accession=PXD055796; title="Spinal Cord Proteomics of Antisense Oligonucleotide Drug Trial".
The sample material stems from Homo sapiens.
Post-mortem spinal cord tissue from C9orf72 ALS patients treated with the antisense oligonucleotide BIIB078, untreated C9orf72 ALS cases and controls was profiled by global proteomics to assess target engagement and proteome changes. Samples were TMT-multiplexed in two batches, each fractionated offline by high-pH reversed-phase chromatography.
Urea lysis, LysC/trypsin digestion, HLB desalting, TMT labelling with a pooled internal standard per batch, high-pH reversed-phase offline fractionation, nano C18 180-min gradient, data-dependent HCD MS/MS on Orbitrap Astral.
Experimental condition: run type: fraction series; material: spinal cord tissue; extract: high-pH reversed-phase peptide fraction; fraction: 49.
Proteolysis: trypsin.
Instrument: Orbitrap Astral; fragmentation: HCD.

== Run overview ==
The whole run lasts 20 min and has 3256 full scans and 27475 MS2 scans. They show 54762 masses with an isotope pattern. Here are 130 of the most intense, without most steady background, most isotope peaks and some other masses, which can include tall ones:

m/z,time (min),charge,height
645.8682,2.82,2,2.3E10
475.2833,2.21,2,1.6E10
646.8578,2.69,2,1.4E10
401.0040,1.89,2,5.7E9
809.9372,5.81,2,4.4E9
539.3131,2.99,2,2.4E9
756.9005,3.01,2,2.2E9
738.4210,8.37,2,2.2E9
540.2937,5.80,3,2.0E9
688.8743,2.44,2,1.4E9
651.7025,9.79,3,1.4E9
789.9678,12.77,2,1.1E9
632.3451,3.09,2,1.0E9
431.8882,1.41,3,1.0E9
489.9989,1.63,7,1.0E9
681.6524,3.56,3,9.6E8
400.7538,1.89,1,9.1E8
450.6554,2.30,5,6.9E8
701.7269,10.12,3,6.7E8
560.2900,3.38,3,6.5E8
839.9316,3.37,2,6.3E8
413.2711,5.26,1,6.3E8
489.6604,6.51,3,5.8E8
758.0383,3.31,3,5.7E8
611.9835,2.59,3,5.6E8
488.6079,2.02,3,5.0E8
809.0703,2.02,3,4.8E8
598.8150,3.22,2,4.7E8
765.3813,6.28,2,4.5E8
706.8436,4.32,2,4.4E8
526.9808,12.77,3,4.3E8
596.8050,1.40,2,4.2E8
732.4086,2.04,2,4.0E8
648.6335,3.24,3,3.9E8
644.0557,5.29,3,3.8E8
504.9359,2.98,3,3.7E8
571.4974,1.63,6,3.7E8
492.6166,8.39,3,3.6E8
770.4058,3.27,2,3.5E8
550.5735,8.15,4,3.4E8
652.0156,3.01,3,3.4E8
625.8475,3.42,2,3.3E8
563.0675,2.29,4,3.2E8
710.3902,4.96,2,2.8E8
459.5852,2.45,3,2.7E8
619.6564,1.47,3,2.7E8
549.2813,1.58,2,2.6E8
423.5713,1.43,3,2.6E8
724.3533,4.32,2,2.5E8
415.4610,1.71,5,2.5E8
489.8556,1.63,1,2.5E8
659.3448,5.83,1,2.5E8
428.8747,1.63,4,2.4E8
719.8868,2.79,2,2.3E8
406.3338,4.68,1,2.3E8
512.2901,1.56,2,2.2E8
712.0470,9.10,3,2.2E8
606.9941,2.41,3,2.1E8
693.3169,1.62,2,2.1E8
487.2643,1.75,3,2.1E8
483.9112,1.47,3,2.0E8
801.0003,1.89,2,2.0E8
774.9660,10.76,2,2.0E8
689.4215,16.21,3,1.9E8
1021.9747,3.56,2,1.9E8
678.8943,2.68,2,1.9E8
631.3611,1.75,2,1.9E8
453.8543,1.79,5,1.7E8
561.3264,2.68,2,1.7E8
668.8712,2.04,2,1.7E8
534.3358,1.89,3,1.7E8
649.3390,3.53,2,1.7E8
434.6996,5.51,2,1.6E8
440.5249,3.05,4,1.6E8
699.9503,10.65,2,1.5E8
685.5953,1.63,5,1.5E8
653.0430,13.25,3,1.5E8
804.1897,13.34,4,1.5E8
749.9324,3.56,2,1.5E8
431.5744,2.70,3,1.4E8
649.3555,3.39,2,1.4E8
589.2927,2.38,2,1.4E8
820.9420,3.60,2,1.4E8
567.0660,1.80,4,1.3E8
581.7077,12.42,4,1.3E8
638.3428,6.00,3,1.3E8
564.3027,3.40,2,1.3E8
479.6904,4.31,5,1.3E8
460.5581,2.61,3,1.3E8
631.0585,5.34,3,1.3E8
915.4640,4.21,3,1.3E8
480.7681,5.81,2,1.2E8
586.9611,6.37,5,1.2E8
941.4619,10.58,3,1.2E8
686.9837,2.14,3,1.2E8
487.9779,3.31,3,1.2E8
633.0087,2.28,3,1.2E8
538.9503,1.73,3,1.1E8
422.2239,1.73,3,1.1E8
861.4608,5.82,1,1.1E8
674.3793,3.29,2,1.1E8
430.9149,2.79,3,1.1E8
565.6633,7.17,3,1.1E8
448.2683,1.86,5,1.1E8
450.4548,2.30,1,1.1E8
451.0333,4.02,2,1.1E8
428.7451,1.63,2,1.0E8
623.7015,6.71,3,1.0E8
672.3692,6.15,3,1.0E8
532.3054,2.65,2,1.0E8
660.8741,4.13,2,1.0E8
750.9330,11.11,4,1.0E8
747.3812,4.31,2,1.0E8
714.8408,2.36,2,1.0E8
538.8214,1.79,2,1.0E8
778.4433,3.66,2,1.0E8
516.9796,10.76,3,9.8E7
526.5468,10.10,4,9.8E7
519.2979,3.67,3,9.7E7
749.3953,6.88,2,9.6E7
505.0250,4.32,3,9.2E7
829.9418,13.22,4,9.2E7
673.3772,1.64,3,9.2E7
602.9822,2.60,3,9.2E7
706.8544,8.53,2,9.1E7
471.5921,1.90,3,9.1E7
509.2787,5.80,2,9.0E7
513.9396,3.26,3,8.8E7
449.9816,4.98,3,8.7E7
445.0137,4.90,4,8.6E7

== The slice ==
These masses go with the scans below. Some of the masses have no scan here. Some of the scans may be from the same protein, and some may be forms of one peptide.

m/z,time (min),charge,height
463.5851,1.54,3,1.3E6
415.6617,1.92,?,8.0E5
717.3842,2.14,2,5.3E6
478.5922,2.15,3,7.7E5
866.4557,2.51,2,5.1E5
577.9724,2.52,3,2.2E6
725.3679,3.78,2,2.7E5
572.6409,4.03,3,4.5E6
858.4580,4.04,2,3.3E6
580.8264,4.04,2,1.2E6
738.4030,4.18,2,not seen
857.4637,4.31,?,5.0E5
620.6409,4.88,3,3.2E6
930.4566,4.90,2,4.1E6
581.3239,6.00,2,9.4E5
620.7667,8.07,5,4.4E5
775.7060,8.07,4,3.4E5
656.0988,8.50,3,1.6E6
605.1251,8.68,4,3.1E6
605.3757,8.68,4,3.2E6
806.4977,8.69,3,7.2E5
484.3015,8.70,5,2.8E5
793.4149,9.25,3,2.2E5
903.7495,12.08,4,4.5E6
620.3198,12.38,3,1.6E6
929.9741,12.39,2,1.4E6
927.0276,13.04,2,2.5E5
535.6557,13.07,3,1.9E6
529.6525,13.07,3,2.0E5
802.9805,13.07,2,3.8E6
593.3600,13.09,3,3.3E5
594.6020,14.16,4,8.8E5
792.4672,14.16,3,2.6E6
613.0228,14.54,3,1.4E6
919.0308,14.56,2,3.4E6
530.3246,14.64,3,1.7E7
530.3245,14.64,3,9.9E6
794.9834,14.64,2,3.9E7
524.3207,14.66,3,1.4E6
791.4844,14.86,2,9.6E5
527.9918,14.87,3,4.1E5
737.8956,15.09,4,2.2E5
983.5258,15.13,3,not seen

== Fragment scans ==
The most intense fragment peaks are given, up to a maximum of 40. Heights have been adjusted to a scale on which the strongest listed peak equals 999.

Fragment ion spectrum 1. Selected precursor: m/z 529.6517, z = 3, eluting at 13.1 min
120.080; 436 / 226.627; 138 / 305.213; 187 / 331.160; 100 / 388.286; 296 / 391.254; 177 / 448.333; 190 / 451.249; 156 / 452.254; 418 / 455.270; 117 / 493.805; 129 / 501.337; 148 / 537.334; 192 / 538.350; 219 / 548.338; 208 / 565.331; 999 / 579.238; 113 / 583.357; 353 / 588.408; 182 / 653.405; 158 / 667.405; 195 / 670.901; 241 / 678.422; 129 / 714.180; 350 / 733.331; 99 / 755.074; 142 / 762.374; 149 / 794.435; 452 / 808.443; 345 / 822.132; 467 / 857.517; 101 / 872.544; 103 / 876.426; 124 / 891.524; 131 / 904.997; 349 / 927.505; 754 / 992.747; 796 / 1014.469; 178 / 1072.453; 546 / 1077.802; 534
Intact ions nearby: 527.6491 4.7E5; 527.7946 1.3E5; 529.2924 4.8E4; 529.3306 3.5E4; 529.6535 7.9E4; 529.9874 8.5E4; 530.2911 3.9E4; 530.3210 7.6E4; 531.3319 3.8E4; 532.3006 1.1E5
Sequence: [TMTpro]-M[Oxidation]ILE[Dehydrated]LFSK[TMTpro]
Certainty: about even
Other contenders: [TMTpro]-M[Oxidation]ILELFS[Dehydrated]K[TMTpro] (less likely)
Localization is not certain.
From: Glutathione S-transferase omega-1 (GSTO1, P78417), if the peptide is right
Ions assigned, taking the likeliest candidate: [(538.35, "y2"), (455.27, "y5++"), (452.25, "b1"), (565.33, "b2"), (678.42, "b3"), (667.41, "y3-H2O"), (891.52, "y5-H2O"), (501.34, "b2-CH4SO"), (537.33, "a2"), (120.08, "Imm-F"), (305.21, "tag ion")]

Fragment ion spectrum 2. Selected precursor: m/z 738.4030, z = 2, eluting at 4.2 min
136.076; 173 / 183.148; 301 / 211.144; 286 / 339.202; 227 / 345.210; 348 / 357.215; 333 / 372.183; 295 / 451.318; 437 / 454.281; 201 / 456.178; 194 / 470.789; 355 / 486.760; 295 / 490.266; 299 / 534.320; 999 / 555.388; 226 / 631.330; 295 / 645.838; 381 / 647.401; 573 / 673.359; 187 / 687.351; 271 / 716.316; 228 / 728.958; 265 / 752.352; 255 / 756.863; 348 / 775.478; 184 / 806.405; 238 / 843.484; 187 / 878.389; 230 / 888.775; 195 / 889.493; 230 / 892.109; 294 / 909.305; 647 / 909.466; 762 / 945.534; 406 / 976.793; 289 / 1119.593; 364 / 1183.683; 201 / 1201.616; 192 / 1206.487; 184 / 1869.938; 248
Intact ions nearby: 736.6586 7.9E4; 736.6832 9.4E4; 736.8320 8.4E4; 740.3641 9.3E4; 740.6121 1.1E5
Sequence: [TMTpro]-QTLQSEQPLQ
Certainty: less likely
From: 26S proteasome regulatory subunit 7 (PSMC2, P35998), if the peptide is right
Ions assigned: [(357.22, "y3"), (534.32, "b2"), (647.40, "b3"), (775.48, "b4"), (1119.59, "b7"), (339.20, "y3-H2O")]

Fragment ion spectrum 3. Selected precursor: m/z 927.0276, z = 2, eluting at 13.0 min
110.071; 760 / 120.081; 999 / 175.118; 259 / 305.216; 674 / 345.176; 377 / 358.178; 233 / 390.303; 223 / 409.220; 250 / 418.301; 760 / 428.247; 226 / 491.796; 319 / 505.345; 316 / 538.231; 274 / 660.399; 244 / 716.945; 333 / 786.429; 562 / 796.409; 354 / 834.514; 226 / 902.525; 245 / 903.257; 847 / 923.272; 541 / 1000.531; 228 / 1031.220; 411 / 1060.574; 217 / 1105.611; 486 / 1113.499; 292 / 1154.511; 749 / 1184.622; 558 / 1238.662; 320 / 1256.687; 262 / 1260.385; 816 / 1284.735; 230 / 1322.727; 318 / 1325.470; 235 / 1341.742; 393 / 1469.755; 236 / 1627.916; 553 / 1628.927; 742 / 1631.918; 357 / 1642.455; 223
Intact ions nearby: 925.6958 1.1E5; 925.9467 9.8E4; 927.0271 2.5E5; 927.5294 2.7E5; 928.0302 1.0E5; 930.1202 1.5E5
Sequence: [TMTpro]-ISPM[Oxidation]LSPFISSVVR
Certainty: about even
From: BRISC and BRCA1-A complex member 2 (BABAM2, Q9NXR7), if the peptide is right
Ions assigned: [(175.12, "y1"), (660.40, "y6"), (418.30, "b1"), (1284.74, "y12-CH4SO"), (390.30, "a1"), (120.08, "Imm-F"), (305.22, "tag ion")]

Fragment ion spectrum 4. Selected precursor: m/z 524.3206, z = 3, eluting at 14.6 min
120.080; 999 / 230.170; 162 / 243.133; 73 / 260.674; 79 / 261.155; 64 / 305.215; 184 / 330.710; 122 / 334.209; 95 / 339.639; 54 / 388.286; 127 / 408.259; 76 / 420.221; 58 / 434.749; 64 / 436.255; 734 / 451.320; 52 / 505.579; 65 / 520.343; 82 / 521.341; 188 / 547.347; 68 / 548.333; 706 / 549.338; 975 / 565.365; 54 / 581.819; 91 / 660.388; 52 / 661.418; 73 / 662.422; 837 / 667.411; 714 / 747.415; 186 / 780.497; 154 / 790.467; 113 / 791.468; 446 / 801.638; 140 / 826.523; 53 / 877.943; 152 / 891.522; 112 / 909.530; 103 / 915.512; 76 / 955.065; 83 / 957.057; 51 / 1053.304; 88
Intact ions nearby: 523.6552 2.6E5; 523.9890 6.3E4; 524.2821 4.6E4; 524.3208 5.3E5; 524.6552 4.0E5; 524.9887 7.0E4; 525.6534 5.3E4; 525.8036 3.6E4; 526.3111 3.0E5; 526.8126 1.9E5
Sequence: [TMTpro]-MILELFS[Dehydrated]K[TMTpro]
Certainty: highly likely
From: Glutathione S-transferase omega-1 (GSTO1, P78417)
Ions assigned: [(451.32, "y1"), (520.34, "y2"), (260.67, "y2++"), (667.41, "y3"), (334.21, "y3++"), (780.50, "y4"), (909.53, "y5"), (436.26, "b1"), (549.34, "b2"), (662.42, "b3"), (791.47, "b4"), (891.52, "y5-H2O"), (408.26, "a1"), (521.34, "a2"), (243.13, "int. LE"), (120.08, "Imm-F"), (305.22, "tag ion")]

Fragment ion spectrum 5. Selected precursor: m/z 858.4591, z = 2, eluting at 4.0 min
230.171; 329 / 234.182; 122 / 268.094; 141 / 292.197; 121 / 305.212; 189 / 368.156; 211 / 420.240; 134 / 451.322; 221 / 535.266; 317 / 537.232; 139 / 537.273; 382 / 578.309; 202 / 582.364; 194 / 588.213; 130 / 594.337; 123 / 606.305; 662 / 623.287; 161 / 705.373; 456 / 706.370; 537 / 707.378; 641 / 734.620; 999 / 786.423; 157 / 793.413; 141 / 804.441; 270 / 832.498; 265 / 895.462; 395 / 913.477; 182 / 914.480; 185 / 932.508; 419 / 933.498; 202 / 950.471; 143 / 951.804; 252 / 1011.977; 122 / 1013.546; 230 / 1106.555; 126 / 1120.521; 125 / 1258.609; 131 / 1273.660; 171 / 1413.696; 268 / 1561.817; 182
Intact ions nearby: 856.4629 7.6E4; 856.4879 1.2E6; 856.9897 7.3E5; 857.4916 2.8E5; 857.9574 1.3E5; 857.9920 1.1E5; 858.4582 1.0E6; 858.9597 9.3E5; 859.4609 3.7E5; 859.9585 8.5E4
Sequence: [TMTpro]-DDAVVQSDMK[TMTpro]
Certainty: almost certain
From: Heat shock cognate 71 kDa protein (HSPA8, P11142)
Ions assigned: [(451.32, "y1"), (582.36, "y2"), (420.24, "b1"), (535.27, "b2"), (606.31, "b3"), (705.37, "b4"), (804.44, "b5"), (932.51, "b6"), (786.42, "b5-H2O"), (914.48, "b6-H2O"), (578.31, "a3"), (305.21, "tag ion")]

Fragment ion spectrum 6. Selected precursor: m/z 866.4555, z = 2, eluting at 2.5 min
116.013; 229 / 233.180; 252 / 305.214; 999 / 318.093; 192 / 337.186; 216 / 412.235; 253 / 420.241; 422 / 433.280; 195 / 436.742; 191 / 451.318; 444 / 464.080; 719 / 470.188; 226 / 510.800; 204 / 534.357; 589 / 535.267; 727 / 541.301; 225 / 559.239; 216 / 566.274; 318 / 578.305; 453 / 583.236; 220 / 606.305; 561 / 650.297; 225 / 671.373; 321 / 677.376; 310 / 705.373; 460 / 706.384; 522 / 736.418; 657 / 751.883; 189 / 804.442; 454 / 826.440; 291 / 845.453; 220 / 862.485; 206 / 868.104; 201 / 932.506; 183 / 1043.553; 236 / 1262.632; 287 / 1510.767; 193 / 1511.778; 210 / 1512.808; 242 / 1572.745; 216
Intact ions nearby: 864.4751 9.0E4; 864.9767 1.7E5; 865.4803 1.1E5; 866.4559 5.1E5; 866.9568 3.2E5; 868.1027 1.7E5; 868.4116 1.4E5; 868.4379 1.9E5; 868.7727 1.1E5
Against scan 5, this peptide measures about 15.99 Da heavier. Shared peaks include that scan's b1, b2, b3, b4, b5, b6 and y1.
Sequence: [TMTpro]-DDAVVQSDM[Oxidation]K[TMTpro]
Certainty: almost certain
From: Heat shock cognate 71 kDa protein (HSPA8, P11142)
Ions assigned: [(451.32, "y1"), (420.24, "b1"), (535.27, "b2"), (606.31, "b3"), (705.37, "b4"), (804.44, "b5"), (932.51, "b6"), (534.36, "y2-CH4SO"), (736.42, "y4-CH4SO"), (578.31, "a3"), (677.38, "a4"), (305.21, "tag ion")]

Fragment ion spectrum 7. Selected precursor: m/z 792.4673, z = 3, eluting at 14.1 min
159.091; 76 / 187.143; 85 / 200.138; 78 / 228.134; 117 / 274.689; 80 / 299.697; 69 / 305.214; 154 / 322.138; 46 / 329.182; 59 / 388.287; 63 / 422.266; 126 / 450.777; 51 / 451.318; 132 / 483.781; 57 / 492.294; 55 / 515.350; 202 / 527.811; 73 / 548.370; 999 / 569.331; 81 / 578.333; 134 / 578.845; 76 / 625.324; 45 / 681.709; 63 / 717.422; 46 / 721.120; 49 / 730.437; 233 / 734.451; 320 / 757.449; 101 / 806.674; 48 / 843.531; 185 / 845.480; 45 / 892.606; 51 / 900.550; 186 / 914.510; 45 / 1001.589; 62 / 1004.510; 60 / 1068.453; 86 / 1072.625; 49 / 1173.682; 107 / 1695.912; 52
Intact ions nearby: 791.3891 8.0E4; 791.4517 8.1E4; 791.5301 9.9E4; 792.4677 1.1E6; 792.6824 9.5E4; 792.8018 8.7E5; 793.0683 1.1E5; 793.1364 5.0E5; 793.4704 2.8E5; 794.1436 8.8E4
Sequence: [TMTpro]-PLTNLGTATLNIQWPK[TMTpro]
Certainty: almost certain
From: Integrin alpha-6 (ITGA6, P23229)
Ions assigned: [(451.32, "y1"), (548.37, "y2"), (274.69, "y2++"), (734.45, "y3"), (515.35, "b2"), (730.44, "b4"), (843.53, "b5"), (900.55, "b6"), (1001.59, "b7"), (1072.63, "b8"), (1173.68, "b9"), (717.42, "y3-NH3"), (845.48, "y4-NH3"), (200.14, "int. NL-CO"), (228.13, "int. NL"), (329.18, "int. LTN"), (159.09, "Imm-W"), (305.21, "tag ion")]

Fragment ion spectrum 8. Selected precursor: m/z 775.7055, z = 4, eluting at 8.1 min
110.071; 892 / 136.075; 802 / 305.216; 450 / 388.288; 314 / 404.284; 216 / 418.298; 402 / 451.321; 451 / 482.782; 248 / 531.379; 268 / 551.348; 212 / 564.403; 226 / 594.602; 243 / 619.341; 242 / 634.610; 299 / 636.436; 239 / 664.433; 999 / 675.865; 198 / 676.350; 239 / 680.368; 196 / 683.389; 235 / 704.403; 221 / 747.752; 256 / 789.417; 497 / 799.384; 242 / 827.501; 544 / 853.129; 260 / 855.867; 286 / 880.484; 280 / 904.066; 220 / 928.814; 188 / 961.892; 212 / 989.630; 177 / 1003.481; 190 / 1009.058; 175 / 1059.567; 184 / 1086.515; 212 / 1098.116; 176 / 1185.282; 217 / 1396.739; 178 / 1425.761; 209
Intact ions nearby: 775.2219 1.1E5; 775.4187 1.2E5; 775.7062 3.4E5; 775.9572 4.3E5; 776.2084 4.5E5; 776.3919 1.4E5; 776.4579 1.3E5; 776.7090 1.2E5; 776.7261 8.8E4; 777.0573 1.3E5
Sequence: [TMTpro]-VFIYHGSANGINTK[TMTpro]PTQVLK[TMTpro]
Certainty: almost certain
From: Integrin alpha-6 (ITGA6, P23229)
Ions assigned: [(451.32, "y1"), (564.40, "y2"), (989.63, "y6"), (904.07, "y11++"), (404.28, "b1"), (551.35, "b2"), (664.43, "b3"), (827.50, "b4"), (482.78, "b5++"), (675.87, "b10++"), (789.42, "b12++"), (704.40, "b14+++"), (636.44, "a3"), (110.07, "Imm-H"), (136.08, "Imm-Y"), (305.22, "tag ion")]

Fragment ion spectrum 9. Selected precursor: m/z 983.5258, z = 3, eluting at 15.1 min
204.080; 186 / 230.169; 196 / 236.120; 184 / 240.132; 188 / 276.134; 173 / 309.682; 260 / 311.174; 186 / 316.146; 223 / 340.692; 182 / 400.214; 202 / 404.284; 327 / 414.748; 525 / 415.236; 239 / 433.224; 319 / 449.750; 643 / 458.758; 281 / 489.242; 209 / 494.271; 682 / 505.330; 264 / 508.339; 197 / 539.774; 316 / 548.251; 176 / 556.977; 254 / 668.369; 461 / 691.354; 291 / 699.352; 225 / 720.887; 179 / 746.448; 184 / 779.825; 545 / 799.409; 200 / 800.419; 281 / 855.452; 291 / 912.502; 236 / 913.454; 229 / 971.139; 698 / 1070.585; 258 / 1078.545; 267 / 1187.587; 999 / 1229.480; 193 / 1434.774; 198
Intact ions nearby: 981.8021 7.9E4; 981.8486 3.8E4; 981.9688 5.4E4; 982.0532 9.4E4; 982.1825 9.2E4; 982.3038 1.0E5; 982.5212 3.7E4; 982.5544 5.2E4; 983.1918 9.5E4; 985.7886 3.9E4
Sequence: [TMTpro]-VTPGSTC[Carbamidomethyl]AVFGLGGVGLSAIMGC[Carbamidomethyl]K[TMTpro] with an M+1 precursor
Certainty: highly likely
From: Alcohol dehydrogenase 1A (ADH1A, P07327)
Ions assigned: [(668.37, "y3"), (799.41, "y4"), (400.21, "y4++"), (912.50, "y5"), (1070.59, "y7"), (404.28, "b1"), (505.33, "b2"), (746.45, "b5"), (1078.55, "b8"), (800.42, "y4 isotope")]

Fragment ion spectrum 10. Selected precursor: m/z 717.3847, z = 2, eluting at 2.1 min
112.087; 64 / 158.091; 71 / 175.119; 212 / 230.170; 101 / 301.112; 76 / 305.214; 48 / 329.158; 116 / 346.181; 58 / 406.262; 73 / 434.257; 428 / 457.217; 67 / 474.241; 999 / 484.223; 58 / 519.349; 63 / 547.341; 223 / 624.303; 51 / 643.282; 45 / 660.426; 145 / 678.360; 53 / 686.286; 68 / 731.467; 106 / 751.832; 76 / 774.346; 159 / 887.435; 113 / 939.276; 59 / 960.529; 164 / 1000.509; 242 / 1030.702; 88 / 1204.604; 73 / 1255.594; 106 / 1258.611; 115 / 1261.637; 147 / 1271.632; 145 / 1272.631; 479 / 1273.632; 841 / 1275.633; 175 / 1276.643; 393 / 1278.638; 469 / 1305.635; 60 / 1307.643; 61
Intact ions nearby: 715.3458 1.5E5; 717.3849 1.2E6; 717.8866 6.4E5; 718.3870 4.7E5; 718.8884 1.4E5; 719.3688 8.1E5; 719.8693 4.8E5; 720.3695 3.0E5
Sequence: [TMTpro]-EIIANDQGNR
Certainty: highly likely
Other contenders: [TMTpro]-EILANDQGNR (less likely)
The sequence fits with Ile and with Leu.
From: Heat shock cognate 71 kDa protein (HSPA8, P11142) (or a close relative)
Ions assigned, taking the likeliest candidate: [(175.12, "y1"), (346.18, "y3"), (474.24, "y4"), (774.35, "y7"), (887.44, "y8"), (1000.51, "y9"), (434.26, "b1"), (547.34, "b2"), (660.43, "b3"), (731.47, "b4"), (960.53, "b6"), (158.09, "y1-NH3"), (329.16, "y3-NH3"), (457.22, "y4-NH3"), (686.29, "y6-NH3"), (406.26, "a1"), (519.35, "a2"), (301.11, "int. AND"), (112.09, "Imm-R-NH3"), (305.21, "tag ion")]

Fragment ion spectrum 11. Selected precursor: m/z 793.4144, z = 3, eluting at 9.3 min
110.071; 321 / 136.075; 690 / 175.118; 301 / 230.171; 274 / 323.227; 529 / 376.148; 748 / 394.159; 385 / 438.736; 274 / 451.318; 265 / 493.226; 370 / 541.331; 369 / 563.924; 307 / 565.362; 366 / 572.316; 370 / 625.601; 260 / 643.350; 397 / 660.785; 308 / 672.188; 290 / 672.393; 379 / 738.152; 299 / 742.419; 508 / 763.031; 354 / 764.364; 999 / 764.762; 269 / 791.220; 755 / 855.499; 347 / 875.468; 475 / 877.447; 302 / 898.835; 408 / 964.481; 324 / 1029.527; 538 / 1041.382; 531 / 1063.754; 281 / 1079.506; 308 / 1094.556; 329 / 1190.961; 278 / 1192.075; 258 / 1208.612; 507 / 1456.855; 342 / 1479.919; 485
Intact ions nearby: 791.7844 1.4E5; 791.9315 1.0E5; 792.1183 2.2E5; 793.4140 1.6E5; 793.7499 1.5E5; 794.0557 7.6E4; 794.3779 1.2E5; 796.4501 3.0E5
Sequence: [TMTpro]-SALN[Deamidated]SESASELELVAPTQAR
Certainty: more likely than not
From: PEX5-related protein (PEX5L, Q8IYB4), if the peptide is right
Ions assigned: [(175.12, "y1"), (572.32, "y5"), (643.35, "y6"), (742.42, "y7"), (855.50, "y8")]

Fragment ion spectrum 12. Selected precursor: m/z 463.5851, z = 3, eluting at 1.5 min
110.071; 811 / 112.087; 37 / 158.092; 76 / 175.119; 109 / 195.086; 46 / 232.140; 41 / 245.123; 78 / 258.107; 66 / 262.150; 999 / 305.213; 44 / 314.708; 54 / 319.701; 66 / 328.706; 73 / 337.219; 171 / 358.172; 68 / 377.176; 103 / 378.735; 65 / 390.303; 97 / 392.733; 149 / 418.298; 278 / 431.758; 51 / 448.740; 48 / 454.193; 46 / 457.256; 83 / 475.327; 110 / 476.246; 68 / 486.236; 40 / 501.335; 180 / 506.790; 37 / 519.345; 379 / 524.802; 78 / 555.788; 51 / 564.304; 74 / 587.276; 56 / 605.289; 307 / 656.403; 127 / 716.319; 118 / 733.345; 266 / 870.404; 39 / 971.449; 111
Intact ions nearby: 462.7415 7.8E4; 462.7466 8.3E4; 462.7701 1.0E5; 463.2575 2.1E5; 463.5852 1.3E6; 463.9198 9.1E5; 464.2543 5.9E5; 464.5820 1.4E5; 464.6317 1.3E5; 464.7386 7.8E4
Sequence: [TMTpro]-ITHQEVDSR
Certainty: almost certain
From: Histone-lysine N-methyltransferase SETD7 (SETD7, Q8WTS6)
Ions assigned: [(175.12, "y1"), (262.15, "y2"), (377.18, "y3"), (476.25, "y4"), (605.29, "y5"), (733.35, "y6"), (870.40, "y7"), (971.45, "y8"), (418.30, "b1"), (519.35, "b2"), (656.40, "b3"), (328.71, "b3++"), (392.73, "b4++"), (457.26, "b5++"), (506.79, "b6++"), (564.30, "b7++"), (158.09, "y1-NH3"), (245.12, "y2-NH3"), (587.28, "y5-H2O"), (716.32, "y6-NH3"), (358.17, "y6-H2O++"), (501.34, "b2-H2O"), (319.70, "b3-H2O++"), (448.74, "b5-NH3++"), (555.79, "b7-NH3++"), (390.30, "a1"), (258.11, "int. QE"), (110.07, "Imm-H"), (112.09, "Imm-R-NH3"), (305.21, "tag ion")]

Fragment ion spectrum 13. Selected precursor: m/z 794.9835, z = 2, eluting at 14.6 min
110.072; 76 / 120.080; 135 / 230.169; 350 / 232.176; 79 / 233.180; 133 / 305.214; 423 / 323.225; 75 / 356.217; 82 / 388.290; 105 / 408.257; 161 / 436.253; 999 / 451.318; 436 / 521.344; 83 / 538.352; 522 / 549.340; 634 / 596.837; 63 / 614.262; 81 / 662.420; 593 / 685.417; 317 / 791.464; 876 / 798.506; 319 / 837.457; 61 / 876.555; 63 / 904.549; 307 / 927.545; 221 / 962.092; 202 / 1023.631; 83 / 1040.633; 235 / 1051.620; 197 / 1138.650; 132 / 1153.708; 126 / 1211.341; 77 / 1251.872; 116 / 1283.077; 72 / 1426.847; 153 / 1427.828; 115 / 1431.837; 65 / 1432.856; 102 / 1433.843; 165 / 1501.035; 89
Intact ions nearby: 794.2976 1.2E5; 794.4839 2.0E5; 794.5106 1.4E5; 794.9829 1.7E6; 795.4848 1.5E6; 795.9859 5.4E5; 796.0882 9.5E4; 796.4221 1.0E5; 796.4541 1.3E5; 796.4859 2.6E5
Against scan 4, this peptide measures about 18.01 Da heavier. The peaks in common include scan 4's b1, b2, b3, b4 and y1. Shifted by that mass: scan 4's y2 to 538.35, y3 to 685.42, y4 to 798.51, y5 to 927.55.
Sequence: [TMTpro]-MILELFSK[TMTpro]
Certainty: almost certain
From: Glutathione S-transferase omega-1 (GSTO1, P78417)
Ions assigned: [(451.32, "y1"), (538.35, "y2"), (685.42, "y3"), (798.51, "y4"), (927.55, "y5"), (1040.63, "y6"), (1153.71, "y7"), (436.25, "b1"), (549.34, "b2"), (662.42, "b3"), (791.46, "b4"), (904.55, "b5"), (1051.62, "b6"), (1138.65, "b7"), (408.26, "a1"), (521.34, "a2"), (876.56, "a5"), (356.22, "int. ILE"), (120.08, "Imm-F"), (305.21, "tag ion")]

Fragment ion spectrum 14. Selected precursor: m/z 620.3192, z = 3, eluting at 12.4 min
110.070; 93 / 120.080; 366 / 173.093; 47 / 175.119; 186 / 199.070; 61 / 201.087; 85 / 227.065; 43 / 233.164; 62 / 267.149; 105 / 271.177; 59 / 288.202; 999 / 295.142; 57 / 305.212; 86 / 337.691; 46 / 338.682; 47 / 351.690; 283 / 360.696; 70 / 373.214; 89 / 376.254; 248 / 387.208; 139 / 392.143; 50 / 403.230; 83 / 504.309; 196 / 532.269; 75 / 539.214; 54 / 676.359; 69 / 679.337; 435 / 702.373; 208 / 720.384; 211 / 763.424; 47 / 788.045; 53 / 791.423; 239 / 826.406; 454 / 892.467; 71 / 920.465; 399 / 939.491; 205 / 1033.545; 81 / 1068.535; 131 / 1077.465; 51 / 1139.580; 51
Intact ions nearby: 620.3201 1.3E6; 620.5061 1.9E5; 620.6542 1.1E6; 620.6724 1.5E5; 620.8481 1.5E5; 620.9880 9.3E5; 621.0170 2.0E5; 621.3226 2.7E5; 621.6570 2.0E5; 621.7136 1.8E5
Sequence: [TMTpro]-AQDTAELFFEDIR
Certainty: almost certain
From: Long-chain specific acyl-CoA dehydrogenase, mitochondrial (ACADL, P28330)
Ions assigned: [(175.12, "y1"), (288.20, "y2"), (403.23, "y3"), (532.27, "y4"), (679.34, "y5"), (826.41, "y6"), (939.49, "y7"), (1068.54, "y8"), (1139.58, "y9"), (376.25, "b1"), (504.31, "b2"), (720.38, "b4"), (791.42, "b5"), (920.47, "b6"), (1033.55, "b7"), (271.18, "y2-NH3"), (702.37, "b4-H2O"), (763.42, "a5"), (892.47, "a6"), (173.09, "int. TA"), (201.09, "int. AE"), (267.15, "int. FF-CO"), (295.14, "int. FF"), (392.14, "int. FED"), (539.21, "int. FFED"), (120.08, "Imm-F"), (305.21, "tag ion")]

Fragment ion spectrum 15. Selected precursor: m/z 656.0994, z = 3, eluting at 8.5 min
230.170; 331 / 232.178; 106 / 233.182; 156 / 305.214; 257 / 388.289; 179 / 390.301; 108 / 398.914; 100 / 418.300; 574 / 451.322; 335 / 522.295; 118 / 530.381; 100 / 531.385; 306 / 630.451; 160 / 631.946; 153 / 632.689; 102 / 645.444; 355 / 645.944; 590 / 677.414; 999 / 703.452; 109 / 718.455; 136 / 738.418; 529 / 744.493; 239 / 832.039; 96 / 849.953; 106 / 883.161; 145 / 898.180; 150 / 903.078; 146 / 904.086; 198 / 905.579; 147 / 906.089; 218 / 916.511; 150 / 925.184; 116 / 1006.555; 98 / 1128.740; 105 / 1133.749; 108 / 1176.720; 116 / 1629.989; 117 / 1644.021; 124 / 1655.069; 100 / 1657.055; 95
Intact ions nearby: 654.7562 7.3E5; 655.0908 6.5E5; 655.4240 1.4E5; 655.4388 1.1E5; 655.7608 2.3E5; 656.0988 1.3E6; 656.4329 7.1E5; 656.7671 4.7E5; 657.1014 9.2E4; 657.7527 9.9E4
Sequence: [TMTpro]-LIVNLK[TMTpro]PEK[TMTpro]
Certainty: almost certain
From: Receptor-type tyrosine-protein phosphatase delta (PTPRD, P23468)
Ions assigned: [(451.32, "y1"), (677.41, "y3"), (718.46, "y7++"), (418.30, "b1"), (531.39, "b2"), (630.45, "b3"), (744.49, "b4"), (645.44, "b6++"), (390.30, "a1"), (305.21, "tag ion")]

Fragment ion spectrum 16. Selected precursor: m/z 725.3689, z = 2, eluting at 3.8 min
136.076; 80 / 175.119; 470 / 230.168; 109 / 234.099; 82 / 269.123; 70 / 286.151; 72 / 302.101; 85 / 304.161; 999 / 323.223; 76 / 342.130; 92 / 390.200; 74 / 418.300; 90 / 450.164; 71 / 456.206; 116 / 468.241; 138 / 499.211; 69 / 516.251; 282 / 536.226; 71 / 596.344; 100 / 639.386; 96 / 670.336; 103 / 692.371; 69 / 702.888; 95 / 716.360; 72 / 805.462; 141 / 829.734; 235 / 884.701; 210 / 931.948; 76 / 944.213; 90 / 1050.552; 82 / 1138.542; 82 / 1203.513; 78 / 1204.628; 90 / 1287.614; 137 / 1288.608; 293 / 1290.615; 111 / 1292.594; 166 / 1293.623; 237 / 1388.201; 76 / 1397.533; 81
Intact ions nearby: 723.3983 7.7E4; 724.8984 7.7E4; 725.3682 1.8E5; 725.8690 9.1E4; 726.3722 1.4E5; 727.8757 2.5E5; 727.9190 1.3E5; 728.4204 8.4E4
Sequence: [TMTpro]-LC[Carbamidomethyl]NIEPDER
Certainty: almost certain
From: Hepatocyte growth factor activator serine protease (HGFAC, Q04756)
Ions assigned: [(175.12, "y1"), (304.16, "y2"), (516.25, "y4"), (418.30, "b1"), (692.37, "b3"), (805.46, "b4"), (286.15, "y2-H2O"), (499.21, "y4-NH3"), (716.36, "prec-H2O++"), (342.13, "int. EPD")]

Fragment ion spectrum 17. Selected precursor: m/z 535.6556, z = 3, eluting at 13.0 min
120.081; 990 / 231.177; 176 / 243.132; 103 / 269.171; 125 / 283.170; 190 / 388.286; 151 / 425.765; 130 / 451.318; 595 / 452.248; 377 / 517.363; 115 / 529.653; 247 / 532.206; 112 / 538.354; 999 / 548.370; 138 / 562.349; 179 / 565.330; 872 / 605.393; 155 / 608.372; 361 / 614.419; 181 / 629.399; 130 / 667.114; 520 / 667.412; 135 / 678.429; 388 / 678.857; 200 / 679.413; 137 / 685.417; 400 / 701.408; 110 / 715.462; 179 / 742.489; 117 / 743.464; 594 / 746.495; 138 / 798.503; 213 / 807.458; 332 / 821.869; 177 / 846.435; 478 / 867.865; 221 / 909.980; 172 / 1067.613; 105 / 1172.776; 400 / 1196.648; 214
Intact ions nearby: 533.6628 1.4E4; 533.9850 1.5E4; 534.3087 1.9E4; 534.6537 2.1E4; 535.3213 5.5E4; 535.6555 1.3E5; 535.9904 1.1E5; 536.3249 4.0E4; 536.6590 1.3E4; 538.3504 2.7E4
Against scan 13, this peptide measures about 15.99 Da heavier. Recurring here: scan 13's y1, y2, y3 and y4. Shifted by that mass: that scan's b1 to 452.25, b2 to 565.33, b4 to 807.46, b6 to 1067.61.
Sequence: [TMTpro]-M[Oxidation]ILELFSK[TMTpro]
Certainty: almost certain
From: Glutathione S-transferase omega-1 (GSTO1, P78417)
Ions assigned: [(451.32, "y1"), (538.35, "y2"), (685.42, "y3"), (798.50, "y4"), (452.25, "b1"), (565.33, "b2"), (807.46, "b4"), (1067.61, "b6"), (667.41, "y3-H2O"), (614.42, "b3-CH4SO"), (743.46, "b4-CH4SO"), (529.65, "prec-H2O+++"), (243.13, "int. LE"), (120.08, "Imm-F")]

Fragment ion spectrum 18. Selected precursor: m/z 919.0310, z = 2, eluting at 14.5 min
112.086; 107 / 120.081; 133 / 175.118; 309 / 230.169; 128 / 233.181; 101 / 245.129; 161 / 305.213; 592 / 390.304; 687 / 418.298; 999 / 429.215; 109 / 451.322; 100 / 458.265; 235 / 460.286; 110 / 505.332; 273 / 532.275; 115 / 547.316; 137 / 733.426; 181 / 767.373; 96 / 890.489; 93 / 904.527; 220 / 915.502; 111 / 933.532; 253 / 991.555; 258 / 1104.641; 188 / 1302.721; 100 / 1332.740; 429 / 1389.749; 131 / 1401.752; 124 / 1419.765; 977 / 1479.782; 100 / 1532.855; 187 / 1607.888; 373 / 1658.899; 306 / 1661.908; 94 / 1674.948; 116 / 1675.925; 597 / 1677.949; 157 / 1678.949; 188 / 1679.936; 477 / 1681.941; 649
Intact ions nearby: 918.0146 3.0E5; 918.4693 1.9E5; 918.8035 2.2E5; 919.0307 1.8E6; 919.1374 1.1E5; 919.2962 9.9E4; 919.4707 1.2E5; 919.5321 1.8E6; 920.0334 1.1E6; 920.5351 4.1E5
Sequence: [TMTpro]-ISPMLSPFISSVVR
Certainty: almost certain
From: BRISC and BRCA1-A complex member 2 (BABAM2, Q9NXR7)
Ions assigned: [(175.12, "y1"), (460.29, "y4"), (547.32, "y5"), (904.53, "y8"), (991.56, "y9"), (1104.64, "y10"), (1332.74, "y12"), (1419.77, "y13"), (418.30, "b1"), (505.33, "b2"), (733.43, "b4"), (933.53, "b6"), (1401.75, "y13-H2O"), (390.30, "a1"), (245.13, "int. ML"), (429.22, "int. SPML"), (532.28, "int. PFISS"), (112.09, "Imm-R-NH3"), (120.08, "Imm-F"), (305.21, "tag ion")]

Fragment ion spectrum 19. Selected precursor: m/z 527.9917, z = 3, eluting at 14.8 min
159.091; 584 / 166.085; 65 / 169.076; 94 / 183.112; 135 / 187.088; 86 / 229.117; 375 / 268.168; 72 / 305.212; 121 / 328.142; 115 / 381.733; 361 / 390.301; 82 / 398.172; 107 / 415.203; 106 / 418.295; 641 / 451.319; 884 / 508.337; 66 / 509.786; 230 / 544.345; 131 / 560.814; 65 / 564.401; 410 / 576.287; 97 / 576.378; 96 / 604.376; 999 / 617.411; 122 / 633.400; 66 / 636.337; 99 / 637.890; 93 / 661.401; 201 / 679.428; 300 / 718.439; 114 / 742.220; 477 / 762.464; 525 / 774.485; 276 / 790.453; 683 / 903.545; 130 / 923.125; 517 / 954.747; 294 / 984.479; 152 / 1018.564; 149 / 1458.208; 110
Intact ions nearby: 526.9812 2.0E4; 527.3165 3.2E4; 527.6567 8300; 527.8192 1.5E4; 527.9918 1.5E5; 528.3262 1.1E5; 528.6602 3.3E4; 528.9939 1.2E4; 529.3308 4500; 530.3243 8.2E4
Sequence: [TMTpro]-LWWLDLK[TMTpro]
Certainty: almost certain
From: Hemopexin (HPX, P02790)
Ions assigned: [(451.32, "y1"), (564.40, "y2"), (679.43, "y3"), (418.30, "b1"), (604.38, "b2"), (790.45, "b3"), (903.55, "b4"), (1018.56, "b5"), (390.30, "a1"), (576.38, "a2"), (762.46, "a3"), (229.12, "int. LD"), (159.09, "Imm-W"), (305.21, "tag ion")]

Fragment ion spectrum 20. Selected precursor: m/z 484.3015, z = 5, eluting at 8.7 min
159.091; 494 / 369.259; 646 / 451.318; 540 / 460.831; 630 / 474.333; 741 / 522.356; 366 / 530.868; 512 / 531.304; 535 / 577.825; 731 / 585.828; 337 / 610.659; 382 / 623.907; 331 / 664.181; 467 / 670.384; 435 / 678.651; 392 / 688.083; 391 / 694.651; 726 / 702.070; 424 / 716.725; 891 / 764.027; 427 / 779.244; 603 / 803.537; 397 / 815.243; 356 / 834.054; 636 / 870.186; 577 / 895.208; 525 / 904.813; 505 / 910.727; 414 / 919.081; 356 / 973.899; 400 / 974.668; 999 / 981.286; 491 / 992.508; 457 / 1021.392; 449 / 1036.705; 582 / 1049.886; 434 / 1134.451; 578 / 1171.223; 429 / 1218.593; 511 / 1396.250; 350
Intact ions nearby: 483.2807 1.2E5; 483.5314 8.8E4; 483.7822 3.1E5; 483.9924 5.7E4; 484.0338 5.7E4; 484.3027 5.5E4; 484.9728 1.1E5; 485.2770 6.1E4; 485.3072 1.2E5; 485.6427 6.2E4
Sequence: [TMTpro]-K[TMTpro]PLLWQVGHLGEK[TMTpro]
Certainty: highly likely
From: Fatty acid 2-hydroxylase (FA2H, Q7L5A8)
Ions assigned: [(451.32, "y1"), (369.26, "b1++"), (530.87, "b4++"), (623.91, "b5++"), (577.83, "y8-NH3++"), (522.36, "b4-NH3++"), (159.09, "Imm-W")]

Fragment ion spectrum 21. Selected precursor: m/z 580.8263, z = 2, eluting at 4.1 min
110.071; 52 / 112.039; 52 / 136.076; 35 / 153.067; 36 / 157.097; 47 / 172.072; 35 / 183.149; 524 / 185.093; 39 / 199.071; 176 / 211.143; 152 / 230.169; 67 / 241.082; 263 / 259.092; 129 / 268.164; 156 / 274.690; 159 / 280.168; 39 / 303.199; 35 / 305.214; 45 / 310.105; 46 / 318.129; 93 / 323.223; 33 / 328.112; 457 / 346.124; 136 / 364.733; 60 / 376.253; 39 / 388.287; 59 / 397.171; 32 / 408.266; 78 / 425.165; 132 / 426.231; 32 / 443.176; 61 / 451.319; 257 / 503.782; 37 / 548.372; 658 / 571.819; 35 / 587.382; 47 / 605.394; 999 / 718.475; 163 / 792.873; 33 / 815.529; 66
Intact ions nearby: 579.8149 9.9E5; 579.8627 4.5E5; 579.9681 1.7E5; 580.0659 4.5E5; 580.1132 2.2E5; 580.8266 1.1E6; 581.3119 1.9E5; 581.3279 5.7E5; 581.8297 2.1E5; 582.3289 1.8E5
Sequence: no reliable match

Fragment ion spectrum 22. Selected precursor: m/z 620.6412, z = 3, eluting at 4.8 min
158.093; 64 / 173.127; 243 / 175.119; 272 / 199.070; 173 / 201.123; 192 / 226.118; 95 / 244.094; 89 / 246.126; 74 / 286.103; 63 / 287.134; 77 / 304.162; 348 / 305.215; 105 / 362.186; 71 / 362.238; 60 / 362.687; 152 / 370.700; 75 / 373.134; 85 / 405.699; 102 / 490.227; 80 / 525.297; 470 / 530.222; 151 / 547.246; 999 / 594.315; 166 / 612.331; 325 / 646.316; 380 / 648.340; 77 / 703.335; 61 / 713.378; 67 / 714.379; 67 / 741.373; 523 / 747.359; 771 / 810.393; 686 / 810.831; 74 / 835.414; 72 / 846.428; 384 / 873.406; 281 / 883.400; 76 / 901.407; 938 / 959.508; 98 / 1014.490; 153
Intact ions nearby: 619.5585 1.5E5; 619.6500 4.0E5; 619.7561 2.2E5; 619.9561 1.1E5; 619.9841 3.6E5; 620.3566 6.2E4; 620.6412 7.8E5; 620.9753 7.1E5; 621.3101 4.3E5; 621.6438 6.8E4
Sequence: [TMTpro]-GYSEC[Carbamidomethyl]IVTVGGEER
Certainty: almost certain
From: Gigaxonin (GAN, Q9H2C0)
Ions assigned: [(175.12, "y1"), (304.16, "y2"), (490.23, "y4"), (547.25, "y5"), (646.32, "y6"), (747.36, "y7"), (846.43, "y8"), (959.51, "y9"), (362.24, "b1"), (525.30, "b2"), (612.33, "b3"), (741.37, "b4"), (901.41, "b5"), (1014.49, "b6"), (158.09, "y1-NH3"), (287.13, "y2-NH3"), (530.22, "y5-NH3"), (594.32, "b3-H2O"), (883.40, "b5-H2O"), (713.38, "a4"), (873.41, "a5"), (173.13, "int. VT-CO"), (201.12, "int. VT"), (244.09, "int. GGE"), (373.13, "int. GGEE"), (305.22, "tag ion")]

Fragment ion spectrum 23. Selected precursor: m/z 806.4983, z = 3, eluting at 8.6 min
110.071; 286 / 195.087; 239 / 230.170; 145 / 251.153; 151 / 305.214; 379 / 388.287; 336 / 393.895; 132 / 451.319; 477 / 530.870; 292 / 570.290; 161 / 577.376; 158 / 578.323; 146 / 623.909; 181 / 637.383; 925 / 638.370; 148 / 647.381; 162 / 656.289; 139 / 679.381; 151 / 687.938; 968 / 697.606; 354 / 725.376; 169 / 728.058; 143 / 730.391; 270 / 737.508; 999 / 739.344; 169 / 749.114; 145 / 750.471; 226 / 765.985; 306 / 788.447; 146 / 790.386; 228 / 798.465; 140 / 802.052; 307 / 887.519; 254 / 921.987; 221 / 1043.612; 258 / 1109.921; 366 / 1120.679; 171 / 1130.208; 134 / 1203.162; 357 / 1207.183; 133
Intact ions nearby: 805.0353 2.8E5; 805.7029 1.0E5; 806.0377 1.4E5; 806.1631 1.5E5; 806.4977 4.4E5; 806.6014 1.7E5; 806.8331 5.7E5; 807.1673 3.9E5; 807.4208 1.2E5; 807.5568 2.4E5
Same neutral mass as scan 20, in a different charge state and at about the same time. Shared peaks include scan 20's b4++, b5++ and y1.
Sequence: [TMTpro]-K[TMTpro]PLLWQVGHLGEK[TMTpro]
Certainty: almost certain
From: Fatty acid 2-hydroxylase (FA2H, Q7L5A8)
Ions assigned: [(451.32, "y1"), (637.38, "y3"), (750.47, "y4"), (887.52, "y5"), (1043.61, "y7"), (679.38, "y9++"), (737.51, "b1"), (530.87, "b4++"), (623.91, "b5++"), (687.94, "b6++"), (765.99, "b8++"), (195.09, "int. GH"), (110.07, "Imm-H"), (305.21, "tag ion")]

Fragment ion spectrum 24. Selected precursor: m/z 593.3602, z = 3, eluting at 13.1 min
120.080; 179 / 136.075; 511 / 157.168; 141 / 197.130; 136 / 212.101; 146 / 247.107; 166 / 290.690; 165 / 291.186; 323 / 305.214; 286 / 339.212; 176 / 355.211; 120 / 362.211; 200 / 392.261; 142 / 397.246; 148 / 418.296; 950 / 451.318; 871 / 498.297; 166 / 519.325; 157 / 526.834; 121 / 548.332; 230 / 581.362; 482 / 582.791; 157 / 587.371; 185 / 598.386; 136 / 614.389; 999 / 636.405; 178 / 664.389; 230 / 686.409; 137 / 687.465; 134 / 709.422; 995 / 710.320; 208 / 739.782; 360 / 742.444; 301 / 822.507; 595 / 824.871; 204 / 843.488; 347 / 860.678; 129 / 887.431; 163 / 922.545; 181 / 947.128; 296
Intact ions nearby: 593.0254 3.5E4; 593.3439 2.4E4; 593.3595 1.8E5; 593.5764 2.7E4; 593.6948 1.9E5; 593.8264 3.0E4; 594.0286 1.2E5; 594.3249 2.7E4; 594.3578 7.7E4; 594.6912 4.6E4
Sequence: [TMTpro]-LYQLLTQYK[TMTpro]
Certainty: almost certain
From: Regulator of microtubule dynamics protein 1 (RMDN1, Q96DB5)
Ions assigned: [(451.32, "y1"), (614.39, "y2"), (742.44, "y3"), (843.49, "y4"), (418.30, "b1"), (581.36, "b2"), (709.42, "b3"), (822.51, "b4"), (136.08, "Imm-Y"), (305.21, "tag ion")]

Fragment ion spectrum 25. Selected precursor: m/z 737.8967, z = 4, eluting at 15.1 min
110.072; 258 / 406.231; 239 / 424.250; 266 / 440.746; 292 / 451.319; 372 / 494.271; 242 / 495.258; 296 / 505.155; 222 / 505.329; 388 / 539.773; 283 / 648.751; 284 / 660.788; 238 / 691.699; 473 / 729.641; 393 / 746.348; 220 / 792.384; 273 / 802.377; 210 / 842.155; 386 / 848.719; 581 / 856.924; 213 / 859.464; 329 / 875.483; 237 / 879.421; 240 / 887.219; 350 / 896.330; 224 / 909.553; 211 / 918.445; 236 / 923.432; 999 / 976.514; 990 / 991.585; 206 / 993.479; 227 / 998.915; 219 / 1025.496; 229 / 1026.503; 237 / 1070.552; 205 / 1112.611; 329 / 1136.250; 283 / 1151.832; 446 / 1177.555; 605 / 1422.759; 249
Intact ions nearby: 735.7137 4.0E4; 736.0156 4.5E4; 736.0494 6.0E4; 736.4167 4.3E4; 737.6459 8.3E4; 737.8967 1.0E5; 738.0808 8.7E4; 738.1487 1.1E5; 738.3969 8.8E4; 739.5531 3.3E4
Sequence: [TMTpro]-VTPGSTC[Carbamidomethyl]AVFGLGGVGLSAIMGC[Carbamidomethyl]K[TMTpro] with an M+1 precursor
Certainty: about even
From: Alcohol dehydrogenase 1A (ADH1A, P07327), if the peptide is right
Ions assigned: [(451.32, "y1"), (1070.55, "y7"), (505.33, "b2")]

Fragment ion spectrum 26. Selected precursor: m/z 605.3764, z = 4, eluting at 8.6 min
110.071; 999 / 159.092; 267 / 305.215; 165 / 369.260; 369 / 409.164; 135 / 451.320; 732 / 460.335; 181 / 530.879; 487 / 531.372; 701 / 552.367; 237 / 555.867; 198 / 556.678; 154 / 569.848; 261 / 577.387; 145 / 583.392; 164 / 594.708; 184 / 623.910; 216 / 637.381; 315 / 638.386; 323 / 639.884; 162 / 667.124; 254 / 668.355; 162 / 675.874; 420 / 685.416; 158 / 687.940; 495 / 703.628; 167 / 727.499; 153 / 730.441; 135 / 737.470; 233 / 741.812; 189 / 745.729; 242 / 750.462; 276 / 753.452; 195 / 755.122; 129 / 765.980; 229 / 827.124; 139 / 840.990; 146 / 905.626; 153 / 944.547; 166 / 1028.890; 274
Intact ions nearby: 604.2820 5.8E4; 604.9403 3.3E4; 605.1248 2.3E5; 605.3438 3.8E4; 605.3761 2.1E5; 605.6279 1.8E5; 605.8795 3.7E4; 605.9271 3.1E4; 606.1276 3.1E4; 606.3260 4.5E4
Sequence: [TMTpro]-K[TMTpro]PLLWQVGHLGEK[TMTpro] with an M+1 precursor
Certainty: almost certain
From: Fatty acid 2-hydroxylase (FA2H, Q7L5A8)
Ions assigned: [(451.32, "y1"), (637.38, "y3"), (750.46, "y4"), (944.55, "y6"), (840.99, "y12++"), (369.26, "b1++"), (623.91, "b5++"), (687.94, "b6++"), (737.47, "b7++"), (765.98, "b8++"), (556.68, "b9+++"), (110.07, "Imm-H"), (159.09, "Imm-W"), (305.22, "tag ion"), (638.39, "y3 isotope")]

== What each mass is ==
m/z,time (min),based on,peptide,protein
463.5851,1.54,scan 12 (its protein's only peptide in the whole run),[TMTpro]-ITHQEVDSR,SETD7 (rests on one peptide)
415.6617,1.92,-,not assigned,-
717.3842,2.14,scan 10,[TMTpro]-EIIANDQGNR,HSPA8 (or a close relative)
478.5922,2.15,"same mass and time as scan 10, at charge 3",[TMTpro]-EIIANDQGNR,HSPA8 (or a close relative)
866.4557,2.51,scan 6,[TMTpro]-DDAVVQSDM[Oxidation]K[TMTpro],HSPA8
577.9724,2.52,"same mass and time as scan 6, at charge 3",[TMTpro]-DDAVVQSDM[Oxidation]K[TMTpro],HSPA8
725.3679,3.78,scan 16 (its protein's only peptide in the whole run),[TMTpro]-LC[Carbamidomethyl]NIEPDER,HGFAC (rests on one peptide)
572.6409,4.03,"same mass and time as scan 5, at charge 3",[TMTpro]-DDAVVQSDMK[TMTpro],HSPA8
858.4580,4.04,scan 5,[TMTpro]-DDAVVQSDMK[TMTpro],HSPA8
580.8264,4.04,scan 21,not assigned,-
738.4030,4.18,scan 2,[TMTpro]-QTLQSEQPLQ (only a guess),"PSMC2, if the peptide is right"
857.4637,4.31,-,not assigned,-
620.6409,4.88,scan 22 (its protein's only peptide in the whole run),[TMTpro]-GYSEC[Carbamidomethyl]IVTVGGEER,GAN (rests on one peptide)
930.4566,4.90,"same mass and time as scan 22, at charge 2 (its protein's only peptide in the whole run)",[TMTpro]-GYSEC[Carbamidomethyl]IVTVGGEER,GAN (rests on one peptide)
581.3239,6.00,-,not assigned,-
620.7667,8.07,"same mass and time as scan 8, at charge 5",[TMTpro]-VFIYHGSANGINTK[TMTpro]PTQVLK[TMTpro],ITGA6
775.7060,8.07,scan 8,[TMTpro]-VFIYHGSANGINTK[TMTpro]PTQVLK[TMTpro],ITGA6
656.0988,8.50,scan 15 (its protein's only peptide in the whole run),[TMTpro]-LIVNLK[TMTpro]PEK[TMTpro],PTPRD (rests on one peptide)
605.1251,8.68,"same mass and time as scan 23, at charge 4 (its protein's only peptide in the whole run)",[TMTpro]-K[TMTpro]PLLWQVGHLGEK[TMTpro],FA2H (rests on one peptide)
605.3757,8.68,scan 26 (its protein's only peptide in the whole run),[TMTpro]-K[TMTpro]PLLWQVGHLGEK[TMTpro] with an M+1 precursor,FA2H (rests on one peptide)
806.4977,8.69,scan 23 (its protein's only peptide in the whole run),[TMTpro]-K[TMTpro]PLLWQVGHLGEK[TMTpro],FA2H (rests on one peptide)
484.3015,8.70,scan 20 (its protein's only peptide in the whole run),[TMTpro]-K[TMTpro]PLLWQVGHLGEK[TMTpro],FA2H (rests on one peptide)
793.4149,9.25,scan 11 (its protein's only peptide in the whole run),[TMTpro]-SALN[Deamidated]SESASELELVAPTQAR (uncertain),"PEX5L, if the peptide is right (rests on one peptide)"
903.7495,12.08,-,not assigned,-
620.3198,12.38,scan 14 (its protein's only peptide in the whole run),[TMTpro]-AQDTAELFFEDIR,ACADL (rests on one peptide)
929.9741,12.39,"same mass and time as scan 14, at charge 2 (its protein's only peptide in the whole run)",[TMTpro]-AQDTAELFFEDIR,ACADL (rests on one peptide)
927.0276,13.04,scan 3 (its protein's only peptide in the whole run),[TMTpro]-ISPM[Oxidation]LSPFISSVVR (uncertain),"BABAM2, if the peptide is right (rests on one peptide)"
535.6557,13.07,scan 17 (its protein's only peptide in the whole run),[TMTpro]-M[Oxidation]ILELFSK[TMTpro],GSTO1 (rests on one peptide)
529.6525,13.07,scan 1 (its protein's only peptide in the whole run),[TMTpro]-M[Oxidation]ILE[Dehydrated]LFSK[TMTpro] (only a guess),"GSTO1, if the peptide is right (rests on one peptide)"
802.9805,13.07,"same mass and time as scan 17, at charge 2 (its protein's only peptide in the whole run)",[TMTpro]-M[Oxidation]ILELFSK[TMTpro],GSTO1 (rests on one peptide)
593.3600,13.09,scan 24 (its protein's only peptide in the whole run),[TMTpro]-LYQLLTQYK[TMTpro],RMDN1 (rests on one peptide)
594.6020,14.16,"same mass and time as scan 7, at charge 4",[TMTpro]-PLTNLGTATLNIQWPK[TMTpro],ITGA6
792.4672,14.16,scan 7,[TMTpro]-PLTNLGTATLNIQWPK[TMTpro],ITGA6
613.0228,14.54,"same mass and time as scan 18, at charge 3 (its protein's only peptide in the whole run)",[TMTpro]-ISPMLSPFISSVVR,BABAM2 (rests on one peptide)
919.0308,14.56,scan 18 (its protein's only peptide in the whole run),[TMTpro]-ISPMLSPFISSVVR,BABAM2 (rests on one peptide)
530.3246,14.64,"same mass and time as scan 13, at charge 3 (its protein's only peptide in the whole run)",[TMTpro]-MILELFSK[TMTpro],GSTO1 (rests on one peptide)
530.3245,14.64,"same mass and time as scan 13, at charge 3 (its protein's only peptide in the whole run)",[TMTpro]-MILELFSK[TMTpro],GSTO1 (rests on one peptide)
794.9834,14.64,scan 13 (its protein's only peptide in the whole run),[TMTpro]-MILELFSK[TMTpro],GSTO1 (rests on one peptide)
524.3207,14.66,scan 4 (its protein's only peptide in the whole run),[TMTpro]-MILELFS[Dehydrated]K[TMTpro],GSTO1 (rests on one peptide)
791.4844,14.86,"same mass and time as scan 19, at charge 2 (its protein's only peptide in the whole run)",[TMTpro]-LWWLDLK[TMTpro],HPX (rests on one peptide)
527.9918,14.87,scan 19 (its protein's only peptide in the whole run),[TMTpro]-LWWLDLK[TMTpro],HPX (rests on one peptide)
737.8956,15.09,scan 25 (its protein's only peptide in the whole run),[TMTpro]-VTPGSTC[Carbamidomethyl]AVFGLGGVGLSAIMGC[Carbamidomethyl]K[TMTpro] with an M+1 precursor (uncertain),"ADH1A, if the peptide is right (rests on one peptide)"
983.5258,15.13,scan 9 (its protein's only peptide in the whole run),[TMTpro]-VTPGSTC[Carbamidomethyl]AVFGLGGVGLSAIMGC[Carbamidomethyl]K[TMTpro] with an M+1 precursor,ADH1A (rests on one peptide)

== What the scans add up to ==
- Scans 5, 6 and 10: 2 peptides of Heat shock cognate 71 kDa protein (HSPA8, P11142). These scans cover residues 27-36 and 79-88 of its 646 residues. 1 of the peptides could also come from a close relative.
- Scans 7 and 8: 2 peptides of Integrin alpha-6 (ITGA6, P23229). These scans cover residues 446-465 and 881-896 of its 1130 residues.